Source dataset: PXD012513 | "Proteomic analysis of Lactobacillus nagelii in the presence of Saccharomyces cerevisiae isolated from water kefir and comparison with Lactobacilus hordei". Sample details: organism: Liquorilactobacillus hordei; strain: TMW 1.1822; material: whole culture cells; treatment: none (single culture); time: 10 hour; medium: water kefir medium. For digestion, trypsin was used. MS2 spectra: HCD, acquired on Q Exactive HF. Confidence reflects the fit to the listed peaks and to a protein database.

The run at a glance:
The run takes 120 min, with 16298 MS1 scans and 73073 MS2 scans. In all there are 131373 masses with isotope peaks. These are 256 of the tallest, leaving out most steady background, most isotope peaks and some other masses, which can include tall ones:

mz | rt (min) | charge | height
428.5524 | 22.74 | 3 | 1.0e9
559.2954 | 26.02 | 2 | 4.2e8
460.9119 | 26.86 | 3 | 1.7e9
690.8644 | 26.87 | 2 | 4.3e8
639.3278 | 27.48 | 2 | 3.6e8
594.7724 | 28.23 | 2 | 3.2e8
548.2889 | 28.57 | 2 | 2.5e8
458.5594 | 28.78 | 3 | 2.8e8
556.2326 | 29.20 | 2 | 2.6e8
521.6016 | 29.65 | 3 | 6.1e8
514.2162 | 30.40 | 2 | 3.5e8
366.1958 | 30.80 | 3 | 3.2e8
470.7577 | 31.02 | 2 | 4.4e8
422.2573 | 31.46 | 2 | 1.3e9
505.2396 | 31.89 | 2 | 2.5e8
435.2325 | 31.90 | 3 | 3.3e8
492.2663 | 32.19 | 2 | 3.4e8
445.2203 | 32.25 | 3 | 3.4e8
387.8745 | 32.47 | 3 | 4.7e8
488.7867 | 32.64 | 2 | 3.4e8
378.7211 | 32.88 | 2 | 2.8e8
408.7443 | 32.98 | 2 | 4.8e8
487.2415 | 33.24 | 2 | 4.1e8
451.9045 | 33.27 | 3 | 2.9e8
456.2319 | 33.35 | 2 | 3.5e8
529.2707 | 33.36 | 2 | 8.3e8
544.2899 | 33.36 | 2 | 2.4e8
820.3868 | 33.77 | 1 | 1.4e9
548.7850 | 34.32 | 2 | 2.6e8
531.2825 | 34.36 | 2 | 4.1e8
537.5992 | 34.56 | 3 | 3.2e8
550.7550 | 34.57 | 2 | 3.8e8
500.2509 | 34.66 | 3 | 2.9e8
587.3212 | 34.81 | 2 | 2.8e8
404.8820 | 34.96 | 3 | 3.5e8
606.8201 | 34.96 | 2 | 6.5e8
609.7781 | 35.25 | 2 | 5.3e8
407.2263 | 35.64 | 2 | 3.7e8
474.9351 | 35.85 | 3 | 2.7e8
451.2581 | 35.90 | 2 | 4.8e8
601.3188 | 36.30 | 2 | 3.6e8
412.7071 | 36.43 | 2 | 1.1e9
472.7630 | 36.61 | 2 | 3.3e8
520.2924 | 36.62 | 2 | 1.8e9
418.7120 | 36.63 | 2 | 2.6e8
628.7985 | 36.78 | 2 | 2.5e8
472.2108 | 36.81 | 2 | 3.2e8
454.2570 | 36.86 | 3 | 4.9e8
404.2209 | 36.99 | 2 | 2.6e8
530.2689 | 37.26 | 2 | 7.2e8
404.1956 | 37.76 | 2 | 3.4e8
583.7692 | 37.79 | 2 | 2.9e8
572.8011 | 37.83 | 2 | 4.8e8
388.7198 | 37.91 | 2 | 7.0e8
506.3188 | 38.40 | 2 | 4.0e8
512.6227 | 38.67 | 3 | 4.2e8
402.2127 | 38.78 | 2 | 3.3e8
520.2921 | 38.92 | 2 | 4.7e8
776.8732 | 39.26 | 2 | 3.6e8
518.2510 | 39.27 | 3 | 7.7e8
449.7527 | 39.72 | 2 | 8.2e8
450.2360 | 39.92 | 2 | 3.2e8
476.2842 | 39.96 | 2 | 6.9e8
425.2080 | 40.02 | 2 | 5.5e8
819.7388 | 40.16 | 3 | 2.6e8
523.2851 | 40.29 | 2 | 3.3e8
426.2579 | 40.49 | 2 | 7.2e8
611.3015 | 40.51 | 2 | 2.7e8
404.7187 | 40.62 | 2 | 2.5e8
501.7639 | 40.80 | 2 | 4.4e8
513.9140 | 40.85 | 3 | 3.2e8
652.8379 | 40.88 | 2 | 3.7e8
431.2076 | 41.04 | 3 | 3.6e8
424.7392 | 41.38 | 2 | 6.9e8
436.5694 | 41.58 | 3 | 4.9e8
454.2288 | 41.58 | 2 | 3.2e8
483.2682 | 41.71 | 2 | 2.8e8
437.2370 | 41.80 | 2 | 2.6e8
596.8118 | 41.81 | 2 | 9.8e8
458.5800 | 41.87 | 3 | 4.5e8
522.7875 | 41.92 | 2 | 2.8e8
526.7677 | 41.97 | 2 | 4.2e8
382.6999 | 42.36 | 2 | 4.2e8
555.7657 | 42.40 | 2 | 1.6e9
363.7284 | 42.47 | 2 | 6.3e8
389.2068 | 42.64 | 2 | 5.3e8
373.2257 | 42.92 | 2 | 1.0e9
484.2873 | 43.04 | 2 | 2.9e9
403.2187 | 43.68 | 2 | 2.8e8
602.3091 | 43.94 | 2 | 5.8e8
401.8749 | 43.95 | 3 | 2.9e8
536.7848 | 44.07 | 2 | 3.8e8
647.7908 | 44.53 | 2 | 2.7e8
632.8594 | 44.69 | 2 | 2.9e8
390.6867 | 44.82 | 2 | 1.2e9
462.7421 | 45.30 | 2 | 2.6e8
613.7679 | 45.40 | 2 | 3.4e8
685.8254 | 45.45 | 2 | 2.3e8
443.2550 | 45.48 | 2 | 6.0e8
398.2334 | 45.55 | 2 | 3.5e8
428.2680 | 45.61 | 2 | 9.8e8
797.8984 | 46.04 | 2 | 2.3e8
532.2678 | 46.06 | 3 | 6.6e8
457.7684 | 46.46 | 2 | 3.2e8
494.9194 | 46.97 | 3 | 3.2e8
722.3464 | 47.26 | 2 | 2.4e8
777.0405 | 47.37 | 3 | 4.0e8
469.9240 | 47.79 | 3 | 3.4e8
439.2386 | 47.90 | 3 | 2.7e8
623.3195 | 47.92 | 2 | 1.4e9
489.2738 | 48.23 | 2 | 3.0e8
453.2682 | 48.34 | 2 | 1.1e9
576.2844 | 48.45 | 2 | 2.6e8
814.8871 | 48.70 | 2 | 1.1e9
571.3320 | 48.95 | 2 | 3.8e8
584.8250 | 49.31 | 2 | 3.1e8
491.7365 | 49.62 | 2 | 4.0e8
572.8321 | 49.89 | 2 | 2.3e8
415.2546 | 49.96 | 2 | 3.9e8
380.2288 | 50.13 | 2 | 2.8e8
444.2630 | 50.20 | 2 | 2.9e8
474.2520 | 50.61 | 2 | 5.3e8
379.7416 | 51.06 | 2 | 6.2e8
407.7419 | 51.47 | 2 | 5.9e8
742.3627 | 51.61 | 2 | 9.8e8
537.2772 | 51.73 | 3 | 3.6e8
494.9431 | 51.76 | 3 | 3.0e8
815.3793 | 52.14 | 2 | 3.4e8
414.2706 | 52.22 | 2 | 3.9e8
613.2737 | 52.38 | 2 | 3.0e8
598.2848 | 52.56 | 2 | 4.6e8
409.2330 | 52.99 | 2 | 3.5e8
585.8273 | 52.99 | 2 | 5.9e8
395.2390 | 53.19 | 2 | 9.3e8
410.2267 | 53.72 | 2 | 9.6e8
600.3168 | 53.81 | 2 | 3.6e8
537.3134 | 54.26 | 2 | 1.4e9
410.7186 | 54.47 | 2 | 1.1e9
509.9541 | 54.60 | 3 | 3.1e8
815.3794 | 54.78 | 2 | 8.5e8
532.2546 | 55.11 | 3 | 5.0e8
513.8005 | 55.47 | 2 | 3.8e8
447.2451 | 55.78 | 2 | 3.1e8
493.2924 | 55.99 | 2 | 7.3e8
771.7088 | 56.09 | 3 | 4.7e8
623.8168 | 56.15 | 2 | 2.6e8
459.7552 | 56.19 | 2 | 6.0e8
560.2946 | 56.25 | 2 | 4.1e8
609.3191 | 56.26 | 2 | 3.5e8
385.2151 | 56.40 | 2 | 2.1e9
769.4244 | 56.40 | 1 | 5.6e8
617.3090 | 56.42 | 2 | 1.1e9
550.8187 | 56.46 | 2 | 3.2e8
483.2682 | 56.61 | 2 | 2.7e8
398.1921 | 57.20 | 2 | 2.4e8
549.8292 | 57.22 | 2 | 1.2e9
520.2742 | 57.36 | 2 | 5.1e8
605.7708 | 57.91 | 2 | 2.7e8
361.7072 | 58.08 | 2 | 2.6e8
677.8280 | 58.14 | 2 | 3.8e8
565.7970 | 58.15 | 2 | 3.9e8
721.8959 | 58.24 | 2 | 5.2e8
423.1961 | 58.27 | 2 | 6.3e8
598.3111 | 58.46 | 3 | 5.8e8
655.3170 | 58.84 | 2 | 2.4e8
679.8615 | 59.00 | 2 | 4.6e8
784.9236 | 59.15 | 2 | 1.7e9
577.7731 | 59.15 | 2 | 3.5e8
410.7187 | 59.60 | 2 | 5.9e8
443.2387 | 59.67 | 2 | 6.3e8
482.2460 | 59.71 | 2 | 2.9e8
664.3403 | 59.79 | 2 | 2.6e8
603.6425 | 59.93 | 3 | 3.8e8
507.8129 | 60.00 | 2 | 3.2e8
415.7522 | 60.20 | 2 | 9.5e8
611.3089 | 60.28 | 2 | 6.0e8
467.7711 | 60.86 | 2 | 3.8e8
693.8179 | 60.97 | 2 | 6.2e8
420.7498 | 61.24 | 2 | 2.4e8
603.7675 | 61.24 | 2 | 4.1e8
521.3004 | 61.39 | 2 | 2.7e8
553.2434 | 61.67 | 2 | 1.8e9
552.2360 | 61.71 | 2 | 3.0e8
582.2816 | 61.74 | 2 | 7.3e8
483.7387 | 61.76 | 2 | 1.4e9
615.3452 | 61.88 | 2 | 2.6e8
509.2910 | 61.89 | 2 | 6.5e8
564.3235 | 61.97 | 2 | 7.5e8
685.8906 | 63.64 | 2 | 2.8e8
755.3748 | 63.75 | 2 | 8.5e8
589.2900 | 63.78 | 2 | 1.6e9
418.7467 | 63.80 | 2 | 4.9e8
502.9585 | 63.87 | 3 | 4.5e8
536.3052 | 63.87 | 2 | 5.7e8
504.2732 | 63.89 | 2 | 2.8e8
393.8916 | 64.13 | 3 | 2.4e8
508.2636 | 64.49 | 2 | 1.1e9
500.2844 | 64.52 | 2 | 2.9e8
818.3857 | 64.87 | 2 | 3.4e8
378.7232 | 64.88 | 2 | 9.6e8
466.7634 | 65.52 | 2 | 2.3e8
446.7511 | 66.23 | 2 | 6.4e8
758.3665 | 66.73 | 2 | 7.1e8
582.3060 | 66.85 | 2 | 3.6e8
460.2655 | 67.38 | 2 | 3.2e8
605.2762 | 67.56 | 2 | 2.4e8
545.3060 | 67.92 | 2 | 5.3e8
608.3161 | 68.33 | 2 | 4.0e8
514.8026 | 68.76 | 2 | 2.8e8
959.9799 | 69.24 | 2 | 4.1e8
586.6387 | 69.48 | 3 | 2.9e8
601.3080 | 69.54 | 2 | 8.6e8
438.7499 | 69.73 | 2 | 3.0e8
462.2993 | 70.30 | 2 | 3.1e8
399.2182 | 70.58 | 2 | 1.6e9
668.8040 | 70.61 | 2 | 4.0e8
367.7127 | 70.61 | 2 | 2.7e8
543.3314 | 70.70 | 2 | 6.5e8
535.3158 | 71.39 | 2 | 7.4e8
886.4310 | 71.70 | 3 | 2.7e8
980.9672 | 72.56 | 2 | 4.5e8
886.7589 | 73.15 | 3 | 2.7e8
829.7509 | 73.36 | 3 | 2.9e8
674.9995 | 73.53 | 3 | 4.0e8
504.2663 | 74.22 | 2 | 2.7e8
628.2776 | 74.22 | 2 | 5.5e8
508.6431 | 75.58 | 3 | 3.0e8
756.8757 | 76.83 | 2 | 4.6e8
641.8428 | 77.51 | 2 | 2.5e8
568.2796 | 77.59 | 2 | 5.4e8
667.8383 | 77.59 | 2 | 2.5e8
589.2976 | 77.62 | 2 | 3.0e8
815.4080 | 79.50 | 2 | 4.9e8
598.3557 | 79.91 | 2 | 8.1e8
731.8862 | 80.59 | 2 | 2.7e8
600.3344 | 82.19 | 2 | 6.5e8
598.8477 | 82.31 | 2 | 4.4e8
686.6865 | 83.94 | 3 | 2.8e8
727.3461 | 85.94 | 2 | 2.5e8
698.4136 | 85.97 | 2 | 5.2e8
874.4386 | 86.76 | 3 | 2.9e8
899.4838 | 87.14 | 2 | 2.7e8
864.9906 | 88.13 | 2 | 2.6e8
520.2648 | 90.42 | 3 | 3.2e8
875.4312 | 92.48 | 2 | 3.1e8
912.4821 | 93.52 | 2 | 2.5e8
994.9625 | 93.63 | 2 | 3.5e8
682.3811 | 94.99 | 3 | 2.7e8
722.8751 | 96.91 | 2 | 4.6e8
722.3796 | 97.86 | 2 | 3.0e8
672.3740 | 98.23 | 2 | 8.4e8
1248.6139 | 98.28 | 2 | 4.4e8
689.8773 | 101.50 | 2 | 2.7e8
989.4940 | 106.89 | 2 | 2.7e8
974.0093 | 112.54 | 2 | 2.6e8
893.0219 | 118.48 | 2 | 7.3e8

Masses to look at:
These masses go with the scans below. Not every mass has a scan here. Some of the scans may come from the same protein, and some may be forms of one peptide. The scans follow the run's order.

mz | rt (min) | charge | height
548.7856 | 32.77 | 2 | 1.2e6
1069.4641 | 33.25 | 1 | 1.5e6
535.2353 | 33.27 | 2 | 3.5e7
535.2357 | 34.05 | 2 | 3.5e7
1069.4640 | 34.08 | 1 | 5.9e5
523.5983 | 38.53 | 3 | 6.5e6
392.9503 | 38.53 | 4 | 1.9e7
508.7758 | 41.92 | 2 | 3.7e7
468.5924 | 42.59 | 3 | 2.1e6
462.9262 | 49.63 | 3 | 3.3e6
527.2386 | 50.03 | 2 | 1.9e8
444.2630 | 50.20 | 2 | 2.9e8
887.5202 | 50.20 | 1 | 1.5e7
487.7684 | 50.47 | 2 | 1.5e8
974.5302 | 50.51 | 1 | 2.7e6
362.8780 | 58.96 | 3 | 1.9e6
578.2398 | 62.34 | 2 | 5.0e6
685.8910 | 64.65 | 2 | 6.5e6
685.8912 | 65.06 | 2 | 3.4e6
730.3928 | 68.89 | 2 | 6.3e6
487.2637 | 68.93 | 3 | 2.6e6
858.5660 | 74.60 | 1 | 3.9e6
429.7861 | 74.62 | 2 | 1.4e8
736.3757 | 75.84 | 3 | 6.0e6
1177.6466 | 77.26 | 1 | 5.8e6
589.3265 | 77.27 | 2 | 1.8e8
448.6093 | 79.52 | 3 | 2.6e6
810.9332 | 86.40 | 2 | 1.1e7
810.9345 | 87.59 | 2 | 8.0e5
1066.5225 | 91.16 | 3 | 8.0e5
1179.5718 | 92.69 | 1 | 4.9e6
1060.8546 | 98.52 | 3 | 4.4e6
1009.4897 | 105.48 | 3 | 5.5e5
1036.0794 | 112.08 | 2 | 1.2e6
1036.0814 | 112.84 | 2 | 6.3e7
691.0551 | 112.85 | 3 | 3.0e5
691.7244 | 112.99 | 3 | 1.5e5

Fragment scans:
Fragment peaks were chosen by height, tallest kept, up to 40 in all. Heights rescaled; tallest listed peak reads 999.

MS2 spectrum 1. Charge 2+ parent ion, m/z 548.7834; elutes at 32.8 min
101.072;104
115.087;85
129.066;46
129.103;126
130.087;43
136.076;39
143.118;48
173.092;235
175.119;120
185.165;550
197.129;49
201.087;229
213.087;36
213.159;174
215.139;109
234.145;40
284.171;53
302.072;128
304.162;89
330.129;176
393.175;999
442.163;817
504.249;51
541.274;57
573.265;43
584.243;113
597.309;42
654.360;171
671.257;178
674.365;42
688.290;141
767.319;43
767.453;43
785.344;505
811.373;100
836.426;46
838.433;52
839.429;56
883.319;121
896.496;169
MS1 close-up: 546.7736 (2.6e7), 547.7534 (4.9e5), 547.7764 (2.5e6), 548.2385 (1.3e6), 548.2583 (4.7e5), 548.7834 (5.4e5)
Peak annotations: y2 +HK (284.171); y4 +QE (541.274); y5 +L (654.360); y6 +I (767.453); y7 +E (896.496); b2 +AE (201.087); b3 +E (330.129); y1-H2O (129.103); y1-NH3 (130.087); a2 (173.092); Imm-Q (101.072)
Candidate: AEEILQEHK
Match confidence: 99%
From: Inosine-5'-monophosphate dehydrogenase (guaB, A0A3Q8CZ81, Liquorilactobacillus hordei)

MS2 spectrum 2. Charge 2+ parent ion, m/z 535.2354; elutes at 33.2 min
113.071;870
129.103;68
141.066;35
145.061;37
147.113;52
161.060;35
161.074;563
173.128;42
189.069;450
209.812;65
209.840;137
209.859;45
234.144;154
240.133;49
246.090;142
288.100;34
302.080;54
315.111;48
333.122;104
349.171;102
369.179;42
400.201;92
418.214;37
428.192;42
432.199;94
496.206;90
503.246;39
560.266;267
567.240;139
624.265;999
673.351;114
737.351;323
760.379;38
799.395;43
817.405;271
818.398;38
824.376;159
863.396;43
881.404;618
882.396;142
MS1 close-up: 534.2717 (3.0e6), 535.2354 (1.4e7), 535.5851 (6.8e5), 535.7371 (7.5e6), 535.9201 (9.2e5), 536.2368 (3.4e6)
Peak annotations: y1 +K (147.113); y2 +S (234.144); y3 +D (349.171); y4 +M[Oxidation] (496.206); y5 +A (567.240); y6 +G (624.265); y7 +L (737.351); y7++ (369.179); y8 +S (824.376); y9 +G (881.404); b2 +GM (189.069); b3 +G (246.090); b4 +S (333.122); y1-H2O (129.103); y5-CH4SO (503.246); y6-CH4SO (560.266); y7-CH4SO (673.351); y8-CH4SO (760.379); y9-CH4SO (817.405); y9-H2O (863.396); y9-H2O++ (432.199); b4-H2O (315.111); b5-H2O (428.192); a2 (161.074); internal GS (145.061)
Candidate: GMGSLGAM[Oxidation]DSK
Match confidence: 99%
From: Inosine-5'-monophosphate dehydrogenase (guaB, A0A3Q8CZ81, Liquorilactobacillus hordei)

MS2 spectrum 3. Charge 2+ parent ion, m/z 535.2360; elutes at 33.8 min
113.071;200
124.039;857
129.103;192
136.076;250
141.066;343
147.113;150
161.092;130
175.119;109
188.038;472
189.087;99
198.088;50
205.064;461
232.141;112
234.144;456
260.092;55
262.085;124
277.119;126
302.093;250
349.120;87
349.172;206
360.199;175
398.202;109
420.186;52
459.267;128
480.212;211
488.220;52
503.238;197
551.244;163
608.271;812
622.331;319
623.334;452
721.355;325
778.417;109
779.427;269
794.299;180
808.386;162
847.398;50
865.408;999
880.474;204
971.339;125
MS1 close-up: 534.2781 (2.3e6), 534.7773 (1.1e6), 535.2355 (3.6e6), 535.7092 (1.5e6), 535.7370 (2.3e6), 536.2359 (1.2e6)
Same precursor as scan 2. A modification may sit on another residue here, which would move the fragments between the two sites. Shared peaks include scan 2's y1, y2 and y3.
Peak annotations: y1 +K (147.113); y2 +S (234.144); y3 +D (349.172); y4 +M (480.212); y5 +A (551.244); y6 +G (608.271); y7 +L (721.355); y8 +S (808.386); y9 +G (865.408); b2 +GM[Oxidation] (205.064); b3 +G (262.085); b4 +S (349.120); y1-H2O (129.103); y9-H2O (847.398); b2-CH4SO (141.066); b3-CH4SO (198.088); b5-CH4SO (398.202); prec-CH4SO++ (503.238)
Candidate: GM[Oxidation]GSLGAMDSK
Match confidence: 99%
From: Inosine-5'-monophosphate dehydrogenase (guaB, A0A3Q8CZ81, Liquorilactobacillus hordei)

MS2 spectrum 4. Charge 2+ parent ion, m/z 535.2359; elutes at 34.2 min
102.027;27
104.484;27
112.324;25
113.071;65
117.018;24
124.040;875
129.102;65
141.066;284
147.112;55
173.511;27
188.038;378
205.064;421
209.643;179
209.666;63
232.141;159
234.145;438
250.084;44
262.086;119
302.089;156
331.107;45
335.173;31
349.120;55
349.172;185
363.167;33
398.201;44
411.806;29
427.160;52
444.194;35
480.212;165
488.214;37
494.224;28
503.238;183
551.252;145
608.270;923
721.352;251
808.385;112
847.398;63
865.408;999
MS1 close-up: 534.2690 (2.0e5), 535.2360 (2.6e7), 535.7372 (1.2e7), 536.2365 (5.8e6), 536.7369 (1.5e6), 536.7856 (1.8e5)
The same precursor as scan 3 and at about the same time. Recurring here: scan 3's y2, y3, y4, y5, y6, y7, y8 and y9.
Peak annotations: y1 +K (147.112); y2 +S (234.145); y3 +D (349.172); y4 +M (480.212); y5 +A (551.252); y6 +G (608.270); y7 +L (721.352); y8 +S (808.385); y9 +G (865.408); b2 +GM[Oxidation] (205.064); b3 +G (262.086); b4 +S (349.120); y1-H2O (129.102); y9-H2O (847.398); b2-CH4SO (141.066); b4-H2O (331.107); b5-CH4SO (398.201); b5-H2O (444.194); prec-CH4SO++ (503.238)
Candidate: GM[Oxidation]GSLGAMDSK
Match confidence: 99%
From: Inosine-5'-monophosphate dehydrogenase (guaB, A0A3Q8CZ81, Liquorilactobacillus hordei)

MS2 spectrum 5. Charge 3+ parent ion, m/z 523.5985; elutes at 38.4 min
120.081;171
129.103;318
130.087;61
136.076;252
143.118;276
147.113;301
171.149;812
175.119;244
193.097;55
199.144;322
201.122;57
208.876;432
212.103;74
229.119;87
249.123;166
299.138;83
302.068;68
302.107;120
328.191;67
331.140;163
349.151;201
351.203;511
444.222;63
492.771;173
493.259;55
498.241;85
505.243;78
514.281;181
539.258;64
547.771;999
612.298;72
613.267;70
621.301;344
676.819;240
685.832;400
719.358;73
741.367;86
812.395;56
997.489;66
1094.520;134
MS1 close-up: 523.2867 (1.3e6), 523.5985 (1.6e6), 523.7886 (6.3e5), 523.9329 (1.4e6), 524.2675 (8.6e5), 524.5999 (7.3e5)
Peak annotations: y1 +R (175.119); y4 +EHG (498.241); y5 +D (613.267); y6 +K (741.367); y7 +A (812.395); y9 +NA (997.489); y10 +P (1094.520); y10++ (547.771); y11++ +F (621.301); y12++ +E (685.832); b2 +VV (199.144); b3 +E (328.191); y10-NH3++ (539.258); y11-H2O++ (612.298); y12-H2O++ (676.819); a2 (171.149); internal VE-CO (201.122); internal PN (212.103); internal VE (229.119); Imm-F (120.081)
Candidate: VVEFPNAAKDEHGR
Match confidence: 99%
From: Inosine-5'-monophosphate dehydrogenase (guaB, A0A3Q8CZ81, Liquorilactobacillus hordei)

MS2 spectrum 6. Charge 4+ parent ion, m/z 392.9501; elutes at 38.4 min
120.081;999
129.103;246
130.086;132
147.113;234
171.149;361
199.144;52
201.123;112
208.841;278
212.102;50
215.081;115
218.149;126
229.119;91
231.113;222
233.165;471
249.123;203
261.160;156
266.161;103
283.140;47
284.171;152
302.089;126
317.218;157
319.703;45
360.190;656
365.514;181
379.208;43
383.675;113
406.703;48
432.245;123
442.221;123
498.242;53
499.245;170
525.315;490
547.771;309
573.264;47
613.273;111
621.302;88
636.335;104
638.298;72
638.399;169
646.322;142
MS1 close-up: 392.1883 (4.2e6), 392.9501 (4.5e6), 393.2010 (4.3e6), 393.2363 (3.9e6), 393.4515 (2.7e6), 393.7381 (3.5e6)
The same neutral mass as scan 5, at another charge and at about the same time. The peaks in common include scan 5's b2, y4, y5, y10++ and y11++.
Peak annotations: y4 (498.242); y5 +D (613.273); y7++ +AK (406.703); y8++ +A (442.221); y9++ +N (499.245); y10++ +P (547.771); y10+++ (365.514); y11++ +F (621.302); b2 +VV (199.144); a2 (171.149); internal PNA (283.140); Imm-F (120.081)
Candidate: VVEFPNAAKDEHGR
Match confidence: 99%
From: Inosine-5'-monophosphate dehydrogenase (guaB, A0A3Q8CZ81, Liquorilactobacillus hordei)

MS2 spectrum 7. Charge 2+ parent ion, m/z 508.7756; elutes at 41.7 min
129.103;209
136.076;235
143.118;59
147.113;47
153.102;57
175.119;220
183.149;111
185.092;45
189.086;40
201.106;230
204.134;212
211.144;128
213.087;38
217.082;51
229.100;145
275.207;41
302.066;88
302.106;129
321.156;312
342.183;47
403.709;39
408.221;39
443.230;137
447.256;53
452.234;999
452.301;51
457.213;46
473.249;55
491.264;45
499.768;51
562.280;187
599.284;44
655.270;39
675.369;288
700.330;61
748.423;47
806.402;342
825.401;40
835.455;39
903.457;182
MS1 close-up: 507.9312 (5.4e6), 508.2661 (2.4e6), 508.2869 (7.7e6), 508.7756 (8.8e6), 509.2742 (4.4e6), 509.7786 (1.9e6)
Peak annotations: y1 +K (147.113); y2 +G (204.134); y4 +KD (447.256); y5 +D (562.280); y6 +I (675.369); y7 +M (806.402); y7++ (403.709); y8 +P (903.457); y8++ (452.234); b2 +LP (211.144); b3 +M (342.183); y1-H2O (129.103); y8-H2O++ (443.230); a2 (183.149); prec-H2O++ (499.768); internal PM-CO (201.106); internal PM (229.100); internal PMID (457.213); internal PMIDKD (700.330)
Candidate: LPMIDKDGK
Match confidence: 99%
From: Inosine-5'-monophosphate dehydrogenase (guaB, A0A3Q8CZ81, Liquorilactobacillus hordei)

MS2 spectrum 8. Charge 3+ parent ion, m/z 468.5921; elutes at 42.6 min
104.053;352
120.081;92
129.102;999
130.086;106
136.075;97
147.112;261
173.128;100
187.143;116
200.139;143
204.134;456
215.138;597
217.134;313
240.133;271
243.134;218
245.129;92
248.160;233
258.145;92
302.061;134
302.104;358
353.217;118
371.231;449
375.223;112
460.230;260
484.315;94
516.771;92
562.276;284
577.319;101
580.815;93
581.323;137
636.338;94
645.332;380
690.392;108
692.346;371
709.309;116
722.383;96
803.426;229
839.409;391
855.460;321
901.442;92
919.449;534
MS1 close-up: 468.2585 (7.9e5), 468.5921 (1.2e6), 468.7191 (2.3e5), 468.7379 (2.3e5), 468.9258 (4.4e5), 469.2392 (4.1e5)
Peak annotations: y1 +K (147.112); y2 +G (204.134); y5 +DKD (562.276); y8 +PM[Oxidation]I (919.449); y8++ (460.230); y9++ +L (516.771); y10++ +K (580.815); y11++ +E (645.332); b2 +IE (243.134); b3 +K (371.231); b4 +L (484.315); y1-H2O (129.102); y1-NH3 (130.086); y8-CH4SO (855.460); y8-H2O (901.442); y11-H2O++ (636.338); b3-H2O (353.217); a2 (215.138); internal EK-H2O (240.133); internal EK (258.145); Imm-M (104.053)
Candidate: IEKLPM[Oxidation]IDKDGK at M+1
Match confidence: 99%
From: Inosine-5'-monophosphate dehydrogenase (guaB, A0A3Q8CZ81, Liquorilactobacillus hordei)

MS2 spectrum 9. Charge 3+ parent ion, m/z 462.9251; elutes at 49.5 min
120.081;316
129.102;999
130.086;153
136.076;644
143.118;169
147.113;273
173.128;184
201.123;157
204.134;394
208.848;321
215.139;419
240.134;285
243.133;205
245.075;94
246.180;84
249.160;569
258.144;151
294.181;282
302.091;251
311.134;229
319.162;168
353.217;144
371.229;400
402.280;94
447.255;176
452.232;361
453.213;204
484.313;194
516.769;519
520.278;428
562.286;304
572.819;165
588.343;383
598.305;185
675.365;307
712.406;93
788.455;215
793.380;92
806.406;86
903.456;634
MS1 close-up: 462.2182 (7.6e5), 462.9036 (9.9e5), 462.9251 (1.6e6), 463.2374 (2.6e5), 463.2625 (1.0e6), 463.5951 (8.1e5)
Against scan 7, this peptide measures about 370.22 Da heavier. Recurring here: that scan's y1, y2, y4, y5, y6, y7, y8 and y8++. Moved by the same mass: scan 7's b3 to 712.406 (b6 here).
Peak annotations: y1 +K (147.113); y2 +G (204.134); y3 +D (319.162); y4 +K (447.255); y5 +D (562.286); y6 +I (675.365); y7 +M (806.406); y8 +P (903.456); y8++ (452.232); y10++ +KL (572.819); b2 +IE (243.133); b3 +K (371.229); b4 +L (484.313); b6 +PM (712.406); y1-H2O (129.102); y1-NH3 (130.086); b3-H2O (353.217); a2 (215.139)
Candidate: IEKLPMIDKDGK
Match confidence: 99%
From: Inosine-5'-monophosphate dehydrogenase (guaB, A0A3Q8CZ81, Liquorilactobacillus hordei)

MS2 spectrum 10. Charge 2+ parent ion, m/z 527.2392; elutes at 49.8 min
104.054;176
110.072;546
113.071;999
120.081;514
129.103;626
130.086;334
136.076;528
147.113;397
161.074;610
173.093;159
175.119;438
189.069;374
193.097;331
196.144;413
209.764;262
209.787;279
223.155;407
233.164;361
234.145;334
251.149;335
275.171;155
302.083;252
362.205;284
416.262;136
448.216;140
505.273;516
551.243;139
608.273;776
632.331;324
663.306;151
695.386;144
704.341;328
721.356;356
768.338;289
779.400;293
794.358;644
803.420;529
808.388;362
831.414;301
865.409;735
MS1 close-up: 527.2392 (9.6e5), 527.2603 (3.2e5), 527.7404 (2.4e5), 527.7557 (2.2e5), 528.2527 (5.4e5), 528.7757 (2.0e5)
Relative to scan 2, the neutral mass is about 15.99 Da lighter. Recurring here: scan 2's b2, y1 and y2. Moved by the same mass: that scan's y6 to 608.273, y7 to 721.356, y8 to 808.388, y9 to 865.409.
Peak annotations: y1 +K (147.113); y2 +S (234.145); y6 (608.273); y7 +L (721.356); y8 +S (808.388); y9 +G (865.409); b2 +GM (189.069); y1-H2O (129.103); y1-NH3 (130.086); a2 (161.074); Imm-M (104.054)
Candidate: GMGSLGAMDSK
Match confidence: 99%
From: Inosine-5'-monophosphate dehydrogenase (guaB, A0A3Q8CZ81, Liquorilactobacillus hordei)

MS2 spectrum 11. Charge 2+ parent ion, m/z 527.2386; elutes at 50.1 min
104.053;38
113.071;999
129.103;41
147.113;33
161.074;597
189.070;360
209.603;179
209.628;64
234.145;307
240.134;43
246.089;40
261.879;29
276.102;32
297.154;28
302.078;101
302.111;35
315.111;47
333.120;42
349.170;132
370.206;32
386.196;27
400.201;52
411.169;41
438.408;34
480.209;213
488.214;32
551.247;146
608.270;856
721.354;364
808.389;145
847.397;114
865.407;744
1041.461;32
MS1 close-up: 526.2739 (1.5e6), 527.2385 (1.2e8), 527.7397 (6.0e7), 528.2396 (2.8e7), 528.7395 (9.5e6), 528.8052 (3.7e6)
The same precursor as scan 10 and at about the same time. The peaks in common include scan 10's b2, y1, y2, y6, y7, y8 and y9.
Peak annotations: y1 +K (147.113); y2 +S (234.145); y3 +D (349.170); y4 +M (480.209); y5 +A (551.247); y6 +G (608.270); y7 +L (721.354); y8 +S (808.389); y9 +G (865.407); b2 +GM (189.070); b3 +G (246.089); b4 +S (333.120); y1-H2O (129.103); y9-H2O (847.397); b4-H2O (315.111); a2 (161.074); internal MGS (276.102); Imm-M (104.053)
Candidate: GMGSLGAMDSK
Match confidence: 99%
From: Inosine-5'-monophosphate dehydrogenase (guaB, A0A3Q8CZ81, Liquorilactobacillus hordei)

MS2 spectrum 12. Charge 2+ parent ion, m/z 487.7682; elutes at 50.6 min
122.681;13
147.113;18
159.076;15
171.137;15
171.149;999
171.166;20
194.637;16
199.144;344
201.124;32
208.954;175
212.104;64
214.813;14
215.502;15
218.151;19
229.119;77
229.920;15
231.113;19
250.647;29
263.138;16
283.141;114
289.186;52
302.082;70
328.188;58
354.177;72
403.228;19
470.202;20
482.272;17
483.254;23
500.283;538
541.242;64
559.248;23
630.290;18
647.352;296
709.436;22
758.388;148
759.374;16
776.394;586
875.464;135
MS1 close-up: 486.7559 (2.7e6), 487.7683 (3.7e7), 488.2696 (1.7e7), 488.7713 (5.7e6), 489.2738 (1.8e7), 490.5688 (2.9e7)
Against scan 5, this peptide measures about 594.25 Da lighter. Shared peaks include that scan's b2 and b3. Moved by the same mass, divided by the ion's charge: scan 5's y6 to 147.113 (y1 here), y9 to 403.228 (y4 here), y10++ to 250.647 (y5++ here).
Peak annotations: y1 +K (147.113); y2 +A (218.151); y3 +A (289.186); y4 +N (403.228); y5 +P (500.283); y5++ (250.647); y6 +F (647.352); y7 +E (776.394); y8 +V (875.464); b2 +VV (199.144); b3 +E (328.188); y2-NH3 (201.124); y5-NH3 (483.254); y7-H2O (758.388); y7-NH3 (759.374); a2 (171.149); internal PN (212.104); internal VE (229.119); internal PNA (283.141); internal PNAA (354.177)
Candidate: VVEFPNAAK
Match confidence: 99%
From: Inosine-5'-monophosphate dehydrogenase (guaB, A0A3Q8CZ81, Liquorilactobacillus hordei)

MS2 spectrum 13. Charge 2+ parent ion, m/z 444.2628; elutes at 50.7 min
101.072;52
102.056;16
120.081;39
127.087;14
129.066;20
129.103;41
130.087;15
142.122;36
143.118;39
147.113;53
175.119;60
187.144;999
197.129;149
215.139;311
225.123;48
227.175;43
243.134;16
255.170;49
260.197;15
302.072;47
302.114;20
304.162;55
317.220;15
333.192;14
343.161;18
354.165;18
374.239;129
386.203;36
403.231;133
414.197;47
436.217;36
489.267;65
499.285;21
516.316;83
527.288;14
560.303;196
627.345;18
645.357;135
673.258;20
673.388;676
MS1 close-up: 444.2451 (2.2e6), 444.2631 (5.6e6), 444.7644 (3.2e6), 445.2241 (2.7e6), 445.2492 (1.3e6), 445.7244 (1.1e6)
Peak annotations: y1 +K (147.113); y2 +I (260.197); y3 +G (317.220); y4 +G (374.239); y5 +D (489.267); y6 +A (560.303); y7 +I (673.388); b2 +TI (215.139); y1-H2O (129.103); y1-NH3 (130.087); b2-H2O (197.129); a2 (187.144); internal II (227.175); internal DGGI (343.161)
Candidate: TIIADGGIK
Match confidence: 99%
From: Inosine-5'-monophosphate dehydrogenase (guaB, A0A3Q8CZ81, Liquorilactobacillus hordei)

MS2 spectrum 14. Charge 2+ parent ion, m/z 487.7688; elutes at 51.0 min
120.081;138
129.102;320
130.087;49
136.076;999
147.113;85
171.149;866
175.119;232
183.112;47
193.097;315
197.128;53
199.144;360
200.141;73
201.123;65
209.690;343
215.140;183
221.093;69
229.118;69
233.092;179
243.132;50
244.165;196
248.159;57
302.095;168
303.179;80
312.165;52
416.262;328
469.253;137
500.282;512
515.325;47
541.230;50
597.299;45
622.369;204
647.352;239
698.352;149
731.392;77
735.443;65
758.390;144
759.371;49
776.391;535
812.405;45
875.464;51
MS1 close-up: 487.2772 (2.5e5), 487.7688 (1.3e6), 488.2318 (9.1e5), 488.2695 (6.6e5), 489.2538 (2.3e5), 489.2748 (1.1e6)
The same precursor as scan 12 and at about the same time. The peaks in common include scan 12's b2, y1, y5, y6, y7 and y8.
Peak annotations: y1 +K (147.113); y5 (500.282); y6 +F (647.352); y7 +E (776.391); y8 +V (875.464); b2 +VV (199.144); y1-H2O (129.102); y1-NH3 (130.087); y2-H2O (200.141); y2-NH3 (201.123); y7-H2O (758.390); y7-NH3 (759.371); a2 (171.149); internal VE (229.118); Imm-F (120.081)
Candidate: VVEFPNAAK
Match confidence: 99%
From: Inosine-5'-monophosphate dehydrogenase (guaB, A0A3Q8CZ81, Liquorilactobacillus hordei)

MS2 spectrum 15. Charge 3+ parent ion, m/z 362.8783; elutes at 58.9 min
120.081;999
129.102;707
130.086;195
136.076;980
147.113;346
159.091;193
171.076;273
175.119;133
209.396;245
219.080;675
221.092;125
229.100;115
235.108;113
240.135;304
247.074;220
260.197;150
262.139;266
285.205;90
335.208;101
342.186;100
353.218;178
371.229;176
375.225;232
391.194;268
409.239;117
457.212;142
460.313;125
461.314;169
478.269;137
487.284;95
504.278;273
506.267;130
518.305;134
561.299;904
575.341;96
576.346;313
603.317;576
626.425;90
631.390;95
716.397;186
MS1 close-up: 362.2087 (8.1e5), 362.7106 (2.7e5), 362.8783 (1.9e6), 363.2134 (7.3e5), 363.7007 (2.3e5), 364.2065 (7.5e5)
Compared with scan 9, the neutral mass is about 300.14 Da lighter. Shared peaks include that scan's b3 and y1. Moved by the same mass: scan 9's y5 to 262.139 (y2 here), y6 to 375.225 (y3 here), y7 to 506.267 (y4 here), y8 to 603.317 (y5 here).
Peak annotations: y1 +K (147.113); y2 +D (262.139); y3 +I (375.225); y4 +M (506.267); y5 +P (603.317); y6 +L (716.397); b3 +IEK (371.229); y1-H2O (129.102); y1-NH3 (130.086); y8-H2O++ (478.269); b3-H2O (353.218); internal LPM (342.186); internal PMID (457.212)
Candidate: IEKLPMIDK
Match confidence: 99%
From: Inosine-5'-monophosphate dehydrogenase (guaB, A0A3Q8CZ81, Liquorilactobacillus hordei)

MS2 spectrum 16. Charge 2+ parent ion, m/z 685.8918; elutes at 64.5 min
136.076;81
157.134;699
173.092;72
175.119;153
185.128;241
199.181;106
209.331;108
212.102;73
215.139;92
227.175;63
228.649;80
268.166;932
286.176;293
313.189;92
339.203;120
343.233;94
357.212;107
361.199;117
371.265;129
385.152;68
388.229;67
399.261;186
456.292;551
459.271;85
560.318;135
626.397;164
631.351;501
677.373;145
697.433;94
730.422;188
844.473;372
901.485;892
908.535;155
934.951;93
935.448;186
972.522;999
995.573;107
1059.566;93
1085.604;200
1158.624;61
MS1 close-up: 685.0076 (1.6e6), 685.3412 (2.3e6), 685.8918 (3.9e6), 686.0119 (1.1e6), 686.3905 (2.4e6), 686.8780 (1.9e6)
Peak annotations: y1 +R (175.119); y4 +AAA (388.229); y5 +A (459.271); y6 +T (560.318); y7 +A (631.351); y8 +V (730.422); y10 +GN (901.485); y11 +A (972.522); y12 +I (1085.604); b2 +AT (173.092); b3 +L (286.176); b4 +I (399.261); b3-H2O (268.166); a4 (371.265); prec-NH3++ (677.373); internal LI-CO (199.181); internal TL (215.139); internal LI (227.175)
Candidate: ATLIAGNVATAAAAR
Match confidence: 99%
From: Inosine-5'-monophosphate dehydrogenase (guaB, A0A3Q8CZ81, Liquorilactobacillus hordei)
Probable second peptide in the scan: AIEDNQSHYSPNAGIPALR, charge 3, m/z 685.01; its peaks: b2 (185.128); y4 (456.292); y6 (626.397); y7 (697.433); y9 (908.535); y11 (1158.624)

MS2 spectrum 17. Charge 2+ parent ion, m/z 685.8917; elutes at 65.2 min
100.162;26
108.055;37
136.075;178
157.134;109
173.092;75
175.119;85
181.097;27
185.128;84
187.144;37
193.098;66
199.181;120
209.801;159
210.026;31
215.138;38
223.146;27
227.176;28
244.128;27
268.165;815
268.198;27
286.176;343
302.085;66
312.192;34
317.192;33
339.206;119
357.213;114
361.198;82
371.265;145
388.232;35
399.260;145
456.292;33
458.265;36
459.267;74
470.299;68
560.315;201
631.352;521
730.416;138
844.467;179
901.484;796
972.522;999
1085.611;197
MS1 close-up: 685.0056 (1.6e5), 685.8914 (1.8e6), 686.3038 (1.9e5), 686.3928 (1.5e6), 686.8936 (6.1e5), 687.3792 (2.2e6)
Same precursor as scan 16. Shared peaks include that scan's y4, y5, y6, y7, y8, y10, y11 and y12.
Peak annotations: y1 +R (175.119); y3 +AA (317.192); y4 +A (388.232); y5 +A (459.267); y6 +T (560.315); y7 +A (631.352); y8 +V (730.416); y9 +N (844.467); y10 +G (901.484); y11 +A (972.522); y12 +I (1085.611); b2 +AT (173.092); b3 +L (286.176); b4 +I (399.260); b5 +A (470.299); b3-H2O (268.165); a4 (371.265); internal IA-CO (157.134); internal IA (185.128); internal TL-CO (187.144); internal LI-CO (199.181); internal TL (215.138); internal LI (227.176); internal ATA (244.128)
Candidate: ATLIAGNVATAAAAR
Match confidence: 99%
From: Inosine-5'-monophosphate dehydrogenase (guaB, A0A3Q8CZ81, Liquorilactobacillus hordei)

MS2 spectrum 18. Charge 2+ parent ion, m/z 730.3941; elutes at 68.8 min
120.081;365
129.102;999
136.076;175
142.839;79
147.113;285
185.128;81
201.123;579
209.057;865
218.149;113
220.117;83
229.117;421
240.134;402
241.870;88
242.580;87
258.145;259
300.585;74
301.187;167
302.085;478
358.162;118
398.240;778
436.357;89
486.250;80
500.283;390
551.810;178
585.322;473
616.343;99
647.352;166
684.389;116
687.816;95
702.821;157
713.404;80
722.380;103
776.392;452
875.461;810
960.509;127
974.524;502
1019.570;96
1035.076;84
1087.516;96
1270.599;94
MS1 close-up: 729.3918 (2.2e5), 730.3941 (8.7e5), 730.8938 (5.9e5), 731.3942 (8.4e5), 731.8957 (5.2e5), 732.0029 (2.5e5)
Relative to scan 14, this peptide measures about 485.25 Da heavier. The peaks in common include scan 14's y1, y5, y6, y7 and y8. Moved by the same mass: that scan's b2 to 684.389 (b6 here).
Peak annotations: y1 +K (147.113); y2 +A (218.149); y5 +PNA (500.283); y6 +F (647.352); y7 +E (776.392); y8 +V (875.461); y9 +V (974.524); y10++ +K (551.810); y11++ +E (616.343); b2 +DI (229.117); b3 +E (358.162); b4 +K (486.250); b5 +V (585.322); b6 +V (684.389); b8 +EF (960.509); y1-H2O (129.102); a2 (201.123); internal EK-H2O (240.134); internal EK (258.145); Imm-F (120.081)
Candidate: DIEKVVEFPNAAK
Match confidence: 99%
From: Inosine-5'-monophosphate dehydrogenase (guaB, A0A3Q8CZ81, Liquorilactobacillus hordei)

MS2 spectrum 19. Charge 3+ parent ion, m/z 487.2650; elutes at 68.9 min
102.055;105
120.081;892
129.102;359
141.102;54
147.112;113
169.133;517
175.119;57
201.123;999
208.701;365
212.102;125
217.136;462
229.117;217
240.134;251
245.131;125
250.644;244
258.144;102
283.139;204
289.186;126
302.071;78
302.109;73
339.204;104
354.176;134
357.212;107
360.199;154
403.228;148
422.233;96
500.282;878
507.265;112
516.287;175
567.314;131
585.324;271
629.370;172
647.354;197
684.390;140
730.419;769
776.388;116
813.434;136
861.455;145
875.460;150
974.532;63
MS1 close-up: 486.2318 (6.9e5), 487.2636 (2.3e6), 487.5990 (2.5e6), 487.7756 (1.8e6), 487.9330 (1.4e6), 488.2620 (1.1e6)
Same neutral mass as scan 18, at another charge and at about the same time. The peaks in common include scan 18's b5, b6, y1, y5, y6, y7, y8 and y9.
Peak annotations: y1 +K (147.112); y3 +AA (289.186); y4 +N (403.228); y5 +P (500.282); y5++ (250.644); y6 +F (647.354); y7 +E (776.388); y8 +V (875.460); y9 +V (974.532); b2 +DI (229.117); b5 +EKV (585.324); b6 +V (684.390); b7 +E (813.434); y1-H2O (129.102); b5-H2O (567.314); a2 (201.123); internal PN (212.102); internal EK-H2O (240.134); internal EK (258.144); internal PNA (283.139); internal EKV-H2O (339.204); internal PNAA (354.176); internal EKV (357.212); Imm-E (102.055); Imm-F (120.081)
Candidate: DIEKVVEFPNAAK
Match confidence: 99%
From: Inosine-5'-monophosphate dehydrogenase (guaB, A0A3Q8CZ81, Liquorilactobacillus hordei)
Probable second peptide in the scan: LMTLNNLR, charge 2, m/z 487.78; its peaks: y1 (175.119); b2 (245.131); y4 (516.287); y5 (629.370); y6 (730.419); y7 (861.455)

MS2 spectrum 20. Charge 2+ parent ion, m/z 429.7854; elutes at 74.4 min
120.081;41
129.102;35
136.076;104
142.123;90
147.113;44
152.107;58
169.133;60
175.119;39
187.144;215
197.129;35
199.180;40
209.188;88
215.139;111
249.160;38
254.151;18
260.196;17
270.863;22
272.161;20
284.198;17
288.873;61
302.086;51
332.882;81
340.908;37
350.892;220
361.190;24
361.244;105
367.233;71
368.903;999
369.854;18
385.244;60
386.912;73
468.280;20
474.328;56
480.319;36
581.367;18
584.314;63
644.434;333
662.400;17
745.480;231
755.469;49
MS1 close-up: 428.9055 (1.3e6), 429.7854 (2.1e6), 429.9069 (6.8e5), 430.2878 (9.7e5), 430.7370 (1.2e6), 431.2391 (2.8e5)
Peak annotations: y1 +K (147.113); y2 +I (260.196); y3 +T (361.244); y4 +I (474.328); y6 +GL (644.434); y7 +T (745.480); b2 +LT (215.139); b3 +G (272.161); b4 +L (385.244); y1-H2O (129.102); b2-H2O (197.129); b3-H2O (254.151); b4-H2O (367.233); b5-H2O (480.319); b6-H2O (581.367); a2 (187.144); internal GLI (284.198)
Candidate: LTGLITIK
Match confidence: 99%
From: Inosine-5'-monophosphate dehydrogenase (guaB, A0A3Q8CZ81, Liquorilactobacillus hordei)

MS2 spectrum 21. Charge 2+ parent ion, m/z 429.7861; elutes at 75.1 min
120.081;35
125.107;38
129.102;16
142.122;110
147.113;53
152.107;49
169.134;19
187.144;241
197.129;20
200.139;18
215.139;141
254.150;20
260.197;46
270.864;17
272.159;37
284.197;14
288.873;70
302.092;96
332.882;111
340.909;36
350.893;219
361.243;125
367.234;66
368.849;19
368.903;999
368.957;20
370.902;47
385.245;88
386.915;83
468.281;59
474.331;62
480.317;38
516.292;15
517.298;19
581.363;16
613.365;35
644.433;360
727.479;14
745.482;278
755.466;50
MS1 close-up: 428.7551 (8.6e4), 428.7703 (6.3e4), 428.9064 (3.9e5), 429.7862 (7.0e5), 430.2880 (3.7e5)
The same precursor as scan 20. Shared peaks include scan 20's b3, b4, y1, y2, y3, y4, y6 and y7.
Peak annotations: y1 +K (147.113); y2 +I (260.197); y3 +T (361.243); y4 +I (474.331); y6 +GL (644.433); y7 +T (745.482); b2 +LT (215.139); b3 +G (272.159); b4 +L (385.245); y1-H2O (129.102); b2-H2O (197.129); b3-H2O (254.150); b4-H2O (367.234); b5-H2O (480.317); b6-H2O (581.363); a2 (187.144); internal GLI (284.197)
Candidate: LTGLITIK
Match confidence: 99%
From: Inosine-5'-monophosphate dehydrogenase (guaB, A0A3Q8CZ81, Liquorilactobacillus hordei)

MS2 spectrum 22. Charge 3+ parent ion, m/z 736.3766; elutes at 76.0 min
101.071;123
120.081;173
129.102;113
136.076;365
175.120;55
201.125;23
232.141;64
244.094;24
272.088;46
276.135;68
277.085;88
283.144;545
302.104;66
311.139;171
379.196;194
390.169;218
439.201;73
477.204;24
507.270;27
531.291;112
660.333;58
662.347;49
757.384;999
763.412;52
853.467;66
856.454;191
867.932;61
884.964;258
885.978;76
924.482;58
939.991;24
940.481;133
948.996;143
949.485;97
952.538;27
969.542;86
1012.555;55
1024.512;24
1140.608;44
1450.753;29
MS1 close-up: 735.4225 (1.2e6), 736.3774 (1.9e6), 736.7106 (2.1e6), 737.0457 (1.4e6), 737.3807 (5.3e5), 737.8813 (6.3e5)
Peak annotations: y1 +R (175.120); y2 +G (232.141); y5 +GIE (531.291); y6 +E (660.333); y7 +P (757.384); y7++ (379.196); y8 +V (856.454); y9 +L (969.542); y14++ (763.412); y17++ +SGV (884.964); y18++ +Q (948.996); b2 +YF (311.139); b3 +Q (439.201); b13 (1450.753); y18-H2O++ (939.991); y18-NH3++ (940.481); a2 (283.144); internal NE (244.094); internal FQ (276.135); Imm-Q (101.071); Imm-F (120.081); Imm-Y (136.076)
Candidate: YFQSGVNEANKLVPEGIEGR
Match confidence: 45%
Not ruled out: YFQGSVNEANKLVPEGIEGR (45%)

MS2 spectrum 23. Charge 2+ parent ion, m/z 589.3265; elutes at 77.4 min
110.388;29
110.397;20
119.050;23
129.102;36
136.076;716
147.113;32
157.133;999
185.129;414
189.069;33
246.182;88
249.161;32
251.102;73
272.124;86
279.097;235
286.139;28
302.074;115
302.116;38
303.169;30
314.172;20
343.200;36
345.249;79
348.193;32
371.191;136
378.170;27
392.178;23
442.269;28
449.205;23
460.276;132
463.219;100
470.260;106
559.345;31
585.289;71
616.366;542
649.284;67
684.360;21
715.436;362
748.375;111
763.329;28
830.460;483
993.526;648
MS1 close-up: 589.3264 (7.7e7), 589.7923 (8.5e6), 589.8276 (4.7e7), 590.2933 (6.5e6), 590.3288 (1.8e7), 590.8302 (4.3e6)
Peak annotations: y1 +K (147.113); y2 +V (246.182); y3 +V (345.249); y4 +D (460.276); y5 +V (559.345); y6 +G (616.366); y7 +V (715.436); y8 +D (830.460); y9 +Y (993.526); b2 +AL (185.129); b3 +Y (348.193); b4 +D (463.219); y1-H2O (129.102); y4-H2O (442.269); a2 (157.133); internal YD-CO (251.102); internal DVG (272.124); internal YD (279.097); internal VDV (314.172); internal DVGV (371.191); Imm-Y (136.076)
Candidate: ALYDVGVDVVK
Match confidence: 99%
From: Inosine-5'-monophosphate dehydrogenase (guaB, A0A3Q8CZ81, Liquorilactobacillus hordei)

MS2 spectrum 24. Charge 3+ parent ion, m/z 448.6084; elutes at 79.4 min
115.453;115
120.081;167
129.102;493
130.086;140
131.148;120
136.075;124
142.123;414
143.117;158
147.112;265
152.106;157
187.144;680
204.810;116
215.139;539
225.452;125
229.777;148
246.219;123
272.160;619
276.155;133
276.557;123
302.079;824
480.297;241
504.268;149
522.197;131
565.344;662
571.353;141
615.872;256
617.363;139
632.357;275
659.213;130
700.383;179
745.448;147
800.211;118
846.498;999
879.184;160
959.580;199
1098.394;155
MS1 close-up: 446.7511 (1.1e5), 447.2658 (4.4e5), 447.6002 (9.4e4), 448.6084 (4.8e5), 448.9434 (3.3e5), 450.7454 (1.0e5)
Relative to scan 21, the neutral mass is about 485.25 Da heavier. The peaks in common include scan 21's b2, b3 and y1. Shifted by that mass: scan 21's y2 to 745.448 (y6 here), y3 to 846.498 (y7 here), y4 to 959.580 (y8 here).
Peak annotations: y1 +K (147.112); y2 +E (276.155); y4 +DI (504.268); y5 +K (632.357); y6 +I (745.448); y7 +T (846.498); y8 +I (959.580); y8++ (480.297); y10++ +GL (565.344); y11++ +T (615.872); b2 +LT (215.139); b3 +G (272.160); y1-H2O (129.102); y1-NH3 (130.086); a2 (187.144)
Candidate: LTGLITIKDIEK
Match confidence: 99%
From: Inosine-5'-monophosphate dehydrogenase (guaB, A0A3Q8CZ81, Liquorilactobacillus hordei)

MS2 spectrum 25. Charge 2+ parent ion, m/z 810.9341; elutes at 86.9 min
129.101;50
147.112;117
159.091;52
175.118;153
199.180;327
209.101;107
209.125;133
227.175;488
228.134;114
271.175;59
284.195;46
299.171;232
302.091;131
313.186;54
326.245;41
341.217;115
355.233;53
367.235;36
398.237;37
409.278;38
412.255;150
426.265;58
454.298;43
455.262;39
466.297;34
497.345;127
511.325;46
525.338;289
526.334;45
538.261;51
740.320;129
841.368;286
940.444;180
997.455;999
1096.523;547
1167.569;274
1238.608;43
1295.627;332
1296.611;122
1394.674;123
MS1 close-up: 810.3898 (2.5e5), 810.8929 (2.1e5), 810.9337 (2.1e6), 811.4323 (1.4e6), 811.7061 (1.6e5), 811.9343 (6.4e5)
Peak annotations: y1 +R (175.118); y4 +TFD (538.261); y6 +SD (740.320); y7 +T (841.368); y8 +V (940.444); y9 +G (997.455); y10 +V (1096.523); y11 +A (1167.569); y12 +A (1238.608); y13 +G (1295.627); y14 +V (1394.674); b2 +LL (227.175); b3 +V (326.245); b5 +GA (454.298); b6 +A (525.338); a2 (199.180); a6 (497.345); internal VGA (228.134); internal VGAA (299.171); internal LVGA (341.217)
Candidate: LLVGAAVGVTSDTFDR
Match confidence: 99%
From: Inosine-5'-monophosphate dehydrogenase (guaB, A0A3Q8CZ81, Liquorilactobacillus hordei)

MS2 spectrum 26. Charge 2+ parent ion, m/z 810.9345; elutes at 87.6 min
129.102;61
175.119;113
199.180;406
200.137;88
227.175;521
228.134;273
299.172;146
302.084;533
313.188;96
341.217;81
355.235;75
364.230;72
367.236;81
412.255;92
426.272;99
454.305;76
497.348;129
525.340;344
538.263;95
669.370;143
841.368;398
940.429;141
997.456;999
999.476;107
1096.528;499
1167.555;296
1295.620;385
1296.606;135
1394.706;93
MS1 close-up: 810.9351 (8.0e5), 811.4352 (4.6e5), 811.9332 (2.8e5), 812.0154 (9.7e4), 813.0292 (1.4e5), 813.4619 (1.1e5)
Same precursor as scan 25. Shared peaks include that scan's y1, y4, y7, y8, y9, y10, y11 and y13.
Peak annotations: y1 +R (175.119); y4 +TFD (538.263); y7 +TSD (841.368); y8 +V (940.429); y9 +G (997.456); y10 +V (1096.528); y11 +A (1167.555); y13 +GA (1295.620); b2 +LL (227.175); b5 +VGA (454.305); b6 +A (525.340); a2 (199.180); a6 (497.348); internal VGA (228.134); internal VGAA (299.172); internal LVGA (341.217)
Candidate: LLVGAAVGVTSDTFDR
Match confidence: 99%
From: Inosine-5'-monophosphate dehydrogenase (guaB, A0A3Q8CZ81, Liquorilactobacillus hordei)

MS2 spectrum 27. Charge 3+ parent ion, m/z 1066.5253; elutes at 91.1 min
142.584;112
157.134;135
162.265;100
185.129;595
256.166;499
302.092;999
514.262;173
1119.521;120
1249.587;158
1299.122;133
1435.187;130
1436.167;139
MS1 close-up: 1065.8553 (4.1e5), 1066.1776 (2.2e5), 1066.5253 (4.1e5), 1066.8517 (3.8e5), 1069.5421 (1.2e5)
Peak annotations: y21++ (1119.521); y23++ +M[Oxidation]L (1249.587); y24++ +V (1299.122); y28++ (1435.187); b2 +AL (185.129); b3 +A (256.166); a2 (157.134)
Candidate: ALAAGGSAVM[Oxidation]LGSMLAGTDEAPGETEIYQGRR at M+2
Match confidence: 50%
Not ruled out: ALAAGGSAVMLGSM[Oxidation]LAGTDEAPGETEIYQGRR at M+2 (10%)
From: Inosine-5'-monophosphate dehydrogenase (guaB, A0A3Q8CZ81, Liquorilactobacillus hordei), if the peptide is right

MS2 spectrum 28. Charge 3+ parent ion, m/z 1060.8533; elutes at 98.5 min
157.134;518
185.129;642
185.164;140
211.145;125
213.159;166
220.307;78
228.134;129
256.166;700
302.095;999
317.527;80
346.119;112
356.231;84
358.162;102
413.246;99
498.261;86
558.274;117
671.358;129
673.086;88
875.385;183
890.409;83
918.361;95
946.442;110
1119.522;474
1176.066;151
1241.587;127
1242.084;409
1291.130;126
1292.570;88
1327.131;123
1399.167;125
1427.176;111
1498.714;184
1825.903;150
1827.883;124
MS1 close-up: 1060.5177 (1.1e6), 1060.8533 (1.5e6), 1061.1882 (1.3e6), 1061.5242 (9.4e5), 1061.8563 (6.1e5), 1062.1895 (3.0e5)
Peak annotations: y21++ (1119.522); y22++ +L (1176.066); y23++ +M (1241.587); y24++ +V (1291.130); y28++ (1427.176); b2 +AL (185.129); b3 +A (256.166); a2 (157.134); y23++ M+1 (1242.084)
Candidate: ALAAGGSAVMLGSMLAGTDEAPGETEIYQGRR at M+1
Match confidence: 60%
From: Inosine-5'-monophosphate dehydrogenase (guaB, A0A3Q8CZ81, Liquorilactobacillus hordei), if the peptide is right

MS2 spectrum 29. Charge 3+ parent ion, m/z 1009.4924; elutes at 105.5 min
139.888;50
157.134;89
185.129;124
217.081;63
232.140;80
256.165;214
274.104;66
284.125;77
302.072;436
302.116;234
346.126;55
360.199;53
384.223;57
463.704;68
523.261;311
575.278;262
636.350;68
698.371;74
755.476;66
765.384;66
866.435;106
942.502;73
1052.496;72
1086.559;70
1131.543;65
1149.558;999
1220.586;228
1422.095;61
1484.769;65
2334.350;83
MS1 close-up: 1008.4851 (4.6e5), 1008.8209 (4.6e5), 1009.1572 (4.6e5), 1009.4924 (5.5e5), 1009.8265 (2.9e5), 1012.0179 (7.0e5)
Peak annotations: y2 +GR (232.140); y3 +Q (360.199); y4 +Y (523.261); y5 +I (636.350); y6 +E (765.384); y7 +T (866.435); y9 +GE (1052.496); y10 +P (1149.558); y10++ (575.278); y11 +A (1220.586); b2 +AL (185.129); b3 +A (256.165); b5 +AG (384.223); b11 (942.502); b13 +GS (1086.559); y10-H2O (1131.543); a2 (157.134); internal TD (217.081); internal GTD (274.104); internal PGE (284.125); internal TDE (346.126)
Candidate: ALAAGGSAVMLGSMLAGTDEAPGETEIYQGR at M+3
Match confidence: 99%
From: Inosine-5'-monophosphate dehydrogenase (guaB, A0A3Q8CZ81, Liquorilactobacillus hordei)

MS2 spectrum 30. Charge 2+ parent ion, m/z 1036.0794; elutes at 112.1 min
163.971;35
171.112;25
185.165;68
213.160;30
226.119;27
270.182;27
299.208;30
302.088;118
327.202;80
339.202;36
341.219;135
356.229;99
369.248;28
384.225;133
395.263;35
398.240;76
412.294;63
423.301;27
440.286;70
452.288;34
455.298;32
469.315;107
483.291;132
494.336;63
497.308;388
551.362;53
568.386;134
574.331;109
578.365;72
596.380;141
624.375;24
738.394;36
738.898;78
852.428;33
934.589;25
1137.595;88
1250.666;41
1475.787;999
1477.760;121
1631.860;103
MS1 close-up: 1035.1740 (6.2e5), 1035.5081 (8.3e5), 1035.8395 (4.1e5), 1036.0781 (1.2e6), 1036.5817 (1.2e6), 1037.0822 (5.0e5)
Peak annotations: y6 (574.331); y8 +YD (852.428); y11 +TAI (1137.595); y12 +L (1250.666); y14 +PQ (1475.787); y14++ (738.394); y16 +GV (1631.860); b2 +IV (213.160); b4 +AG (341.219); b5 +V (440.286); b6 +G (497.308); b7 +V (596.380); b10 +PQL (934.589); b7-H2O (578.365); a2 (185.165); a5 (412.294); a6 (469.315); a7 (568.386); internal VA (171.112); internal PQ (226.119); internal VAGV (327.202); internal PQL (339.202); internal PQLTAI (624.375)
Candidate: IVAGVGVPQLTAIYDAASVAR
Match confidence: 90%
From: Inosine-5'-monophosphate dehydrogenase (guaB, A0A3Q8CZ81, Liquorilactobacillus hordei)

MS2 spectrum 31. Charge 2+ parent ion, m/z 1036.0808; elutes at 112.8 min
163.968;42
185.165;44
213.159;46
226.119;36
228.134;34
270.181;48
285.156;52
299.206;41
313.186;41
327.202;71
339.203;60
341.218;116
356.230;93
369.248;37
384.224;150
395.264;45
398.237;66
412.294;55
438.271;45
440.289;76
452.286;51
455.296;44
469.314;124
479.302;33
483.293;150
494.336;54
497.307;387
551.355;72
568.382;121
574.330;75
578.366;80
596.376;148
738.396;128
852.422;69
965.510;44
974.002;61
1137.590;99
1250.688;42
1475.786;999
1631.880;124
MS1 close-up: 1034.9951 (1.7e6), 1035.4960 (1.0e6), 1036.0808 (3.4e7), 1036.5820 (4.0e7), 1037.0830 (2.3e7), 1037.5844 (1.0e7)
Same precursor as scan 30. The peaks in common include that scan's b7, y6, y8, y11, y12, y14, y14++ and y16.
Peak annotations: y6 (574.330); y8 +YD (852.422); y9 +I (965.510); y11 +TA (1137.590); y12 +L (1250.688); y14 +PQ (1475.786); y14++ (738.396); y16 +GV (1631.880); b2 +IV (213.159); b4 +AG (341.218); b5 +V (440.289); b6 +G (497.307); b7 +V (596.376); b6-H2O (479.302); b7-H2O (578.366); a2 (185.165); a5 (412.294); a6 (469.314); a7 (568.382); internal PQ (226.119); internal VAG (228.134); internal AGVG (285.156); internal GVGV (313.186); internal VAGV (327.202); internal PQL (339.203); internal VPQL (438.271)
Candidate: IVAGVGVPQLTAIYDAASVAR
Match confidence: 99%
From: Inosine-5'-monophosphate dehydrogenase (guaB, A0A3Q8CZ81, Liquorilactobacillus hordei)

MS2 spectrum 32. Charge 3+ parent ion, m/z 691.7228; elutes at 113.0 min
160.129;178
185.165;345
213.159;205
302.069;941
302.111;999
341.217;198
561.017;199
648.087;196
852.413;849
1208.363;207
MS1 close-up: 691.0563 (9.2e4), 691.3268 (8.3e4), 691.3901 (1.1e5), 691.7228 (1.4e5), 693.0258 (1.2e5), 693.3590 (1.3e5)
Peak annotations: y8 (852.413); b2 +IV (213.159); b4 +AG (341.217); a2 (185.165)
Candidate: IVAGVGVPQLTAIYDAASVAR at M+2
Match confidence: 60%
From: Inosine-5'-monophosphate dehydrogenase (guaB, A0A3Q8CZ81, Liquorilactobacillus hordei), if the peptide is right

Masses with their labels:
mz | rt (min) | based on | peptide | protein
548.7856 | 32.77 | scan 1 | AEEILQEHK | guaB
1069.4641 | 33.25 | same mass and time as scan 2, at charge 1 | GMGSLGAM[Oxidation]DSK | guaB
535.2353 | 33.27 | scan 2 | GMGSLGAM[Oxidation]DSK | guaB
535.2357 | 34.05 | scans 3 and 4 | GM[Oxidation]GSLGAMDSK | guaB
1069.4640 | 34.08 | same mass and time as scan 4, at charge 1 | GM[Oxidation]GSLGAMDSK | guaB
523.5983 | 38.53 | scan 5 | VVEFPNAAKDEHGR | guaB
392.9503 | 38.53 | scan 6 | VVEFPNAAKDEHGR | guaB
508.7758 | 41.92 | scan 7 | LPMIDKDGK | guaB
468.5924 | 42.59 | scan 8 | IEKLPM[Oxidation]IDKDGK at M+1 | guaB
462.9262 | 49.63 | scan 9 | IEKLPMIDKDGK | guaB
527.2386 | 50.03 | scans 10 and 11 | GMGSLGAMDSK | guaB
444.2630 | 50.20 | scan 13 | TIIADGGIK | guaB
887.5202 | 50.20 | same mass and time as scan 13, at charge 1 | TIIADGGIK | guaB
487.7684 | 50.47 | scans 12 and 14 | VVEFPNAAK | guaB
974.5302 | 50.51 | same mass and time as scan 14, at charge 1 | VVEFPNAAK | guaB
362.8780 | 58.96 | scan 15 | IEKLPMIDK | guaB
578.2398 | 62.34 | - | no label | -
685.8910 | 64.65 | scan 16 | ATLIAGNVATAAAAR | guaB
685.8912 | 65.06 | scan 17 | ATLIAGNVATAAAAR | guaB
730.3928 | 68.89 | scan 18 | DIEKVVEFPNAAK | guaB
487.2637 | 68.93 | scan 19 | DIEKVVEFPNAAK | guaB
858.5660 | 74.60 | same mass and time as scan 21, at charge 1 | LTGLITIK | guaB
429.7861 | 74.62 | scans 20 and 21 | LTGLITIK | guaB
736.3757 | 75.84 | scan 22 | YFQSGVNEANKLVPEGIEGR (only a guess) | -
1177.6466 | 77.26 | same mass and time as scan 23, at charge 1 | ALYDVGVDVVK | guaB
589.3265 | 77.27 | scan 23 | ALYDVGVDVVK | guaB
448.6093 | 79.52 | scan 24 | LTGLITIKDIEK | guaB
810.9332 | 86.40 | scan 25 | LLVGAAVGVTSDTFDR | guaB
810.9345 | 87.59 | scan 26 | LLVGAAVGVTSDTFDR | guaB
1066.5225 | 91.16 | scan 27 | ALAAGGSAVM[Oxidation]LGSMLAGTDEAPGETEIYQGRR at M+2 (only a guess) | guaB, if the peptide is right
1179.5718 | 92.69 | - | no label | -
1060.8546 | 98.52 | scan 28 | ALAAGGSAVMLGSMLAGTDEAPGETEIYQGRR at M+1 (uncertain) | guaB, if the peptide is right
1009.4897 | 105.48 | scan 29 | ALAAGGSAVMLGSMLAGTDEAPGETEIYQGR at M+3 | guaB
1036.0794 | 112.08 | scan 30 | IVAGVGVPQLTAIYDAASVAR | guaB
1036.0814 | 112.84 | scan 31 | IVAGVGVPQLTAIYDAASVAR | guaB
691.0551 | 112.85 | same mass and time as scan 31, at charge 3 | IVAGVGVPQLTAIYDAASVAR | guaB
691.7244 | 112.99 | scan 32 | IVAGVGVPQLTAIYDAASVAR at M+2 (uncertain) | guaB, if the peptide is right

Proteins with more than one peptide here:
- Scans 1, 2, 3, 4, 5, 6, 7, 8, 9, 10, 11, 12, 13, 14, 15, 16, 17, 18, 19, 20, 21, 23, 24, 25, 26, 29, 30 and 31: 16 peptides of Inosine-5'-monophosphate dehydrogenase (guaB, A0A3Q8CZ81, Liquorilactobacillus hordei). These scans cover residues 176-238, 276-301, 314-334, 339-347, 355-385 and 392-402 of its 494 residues. Scans 27, 28 and 32 may belong here too.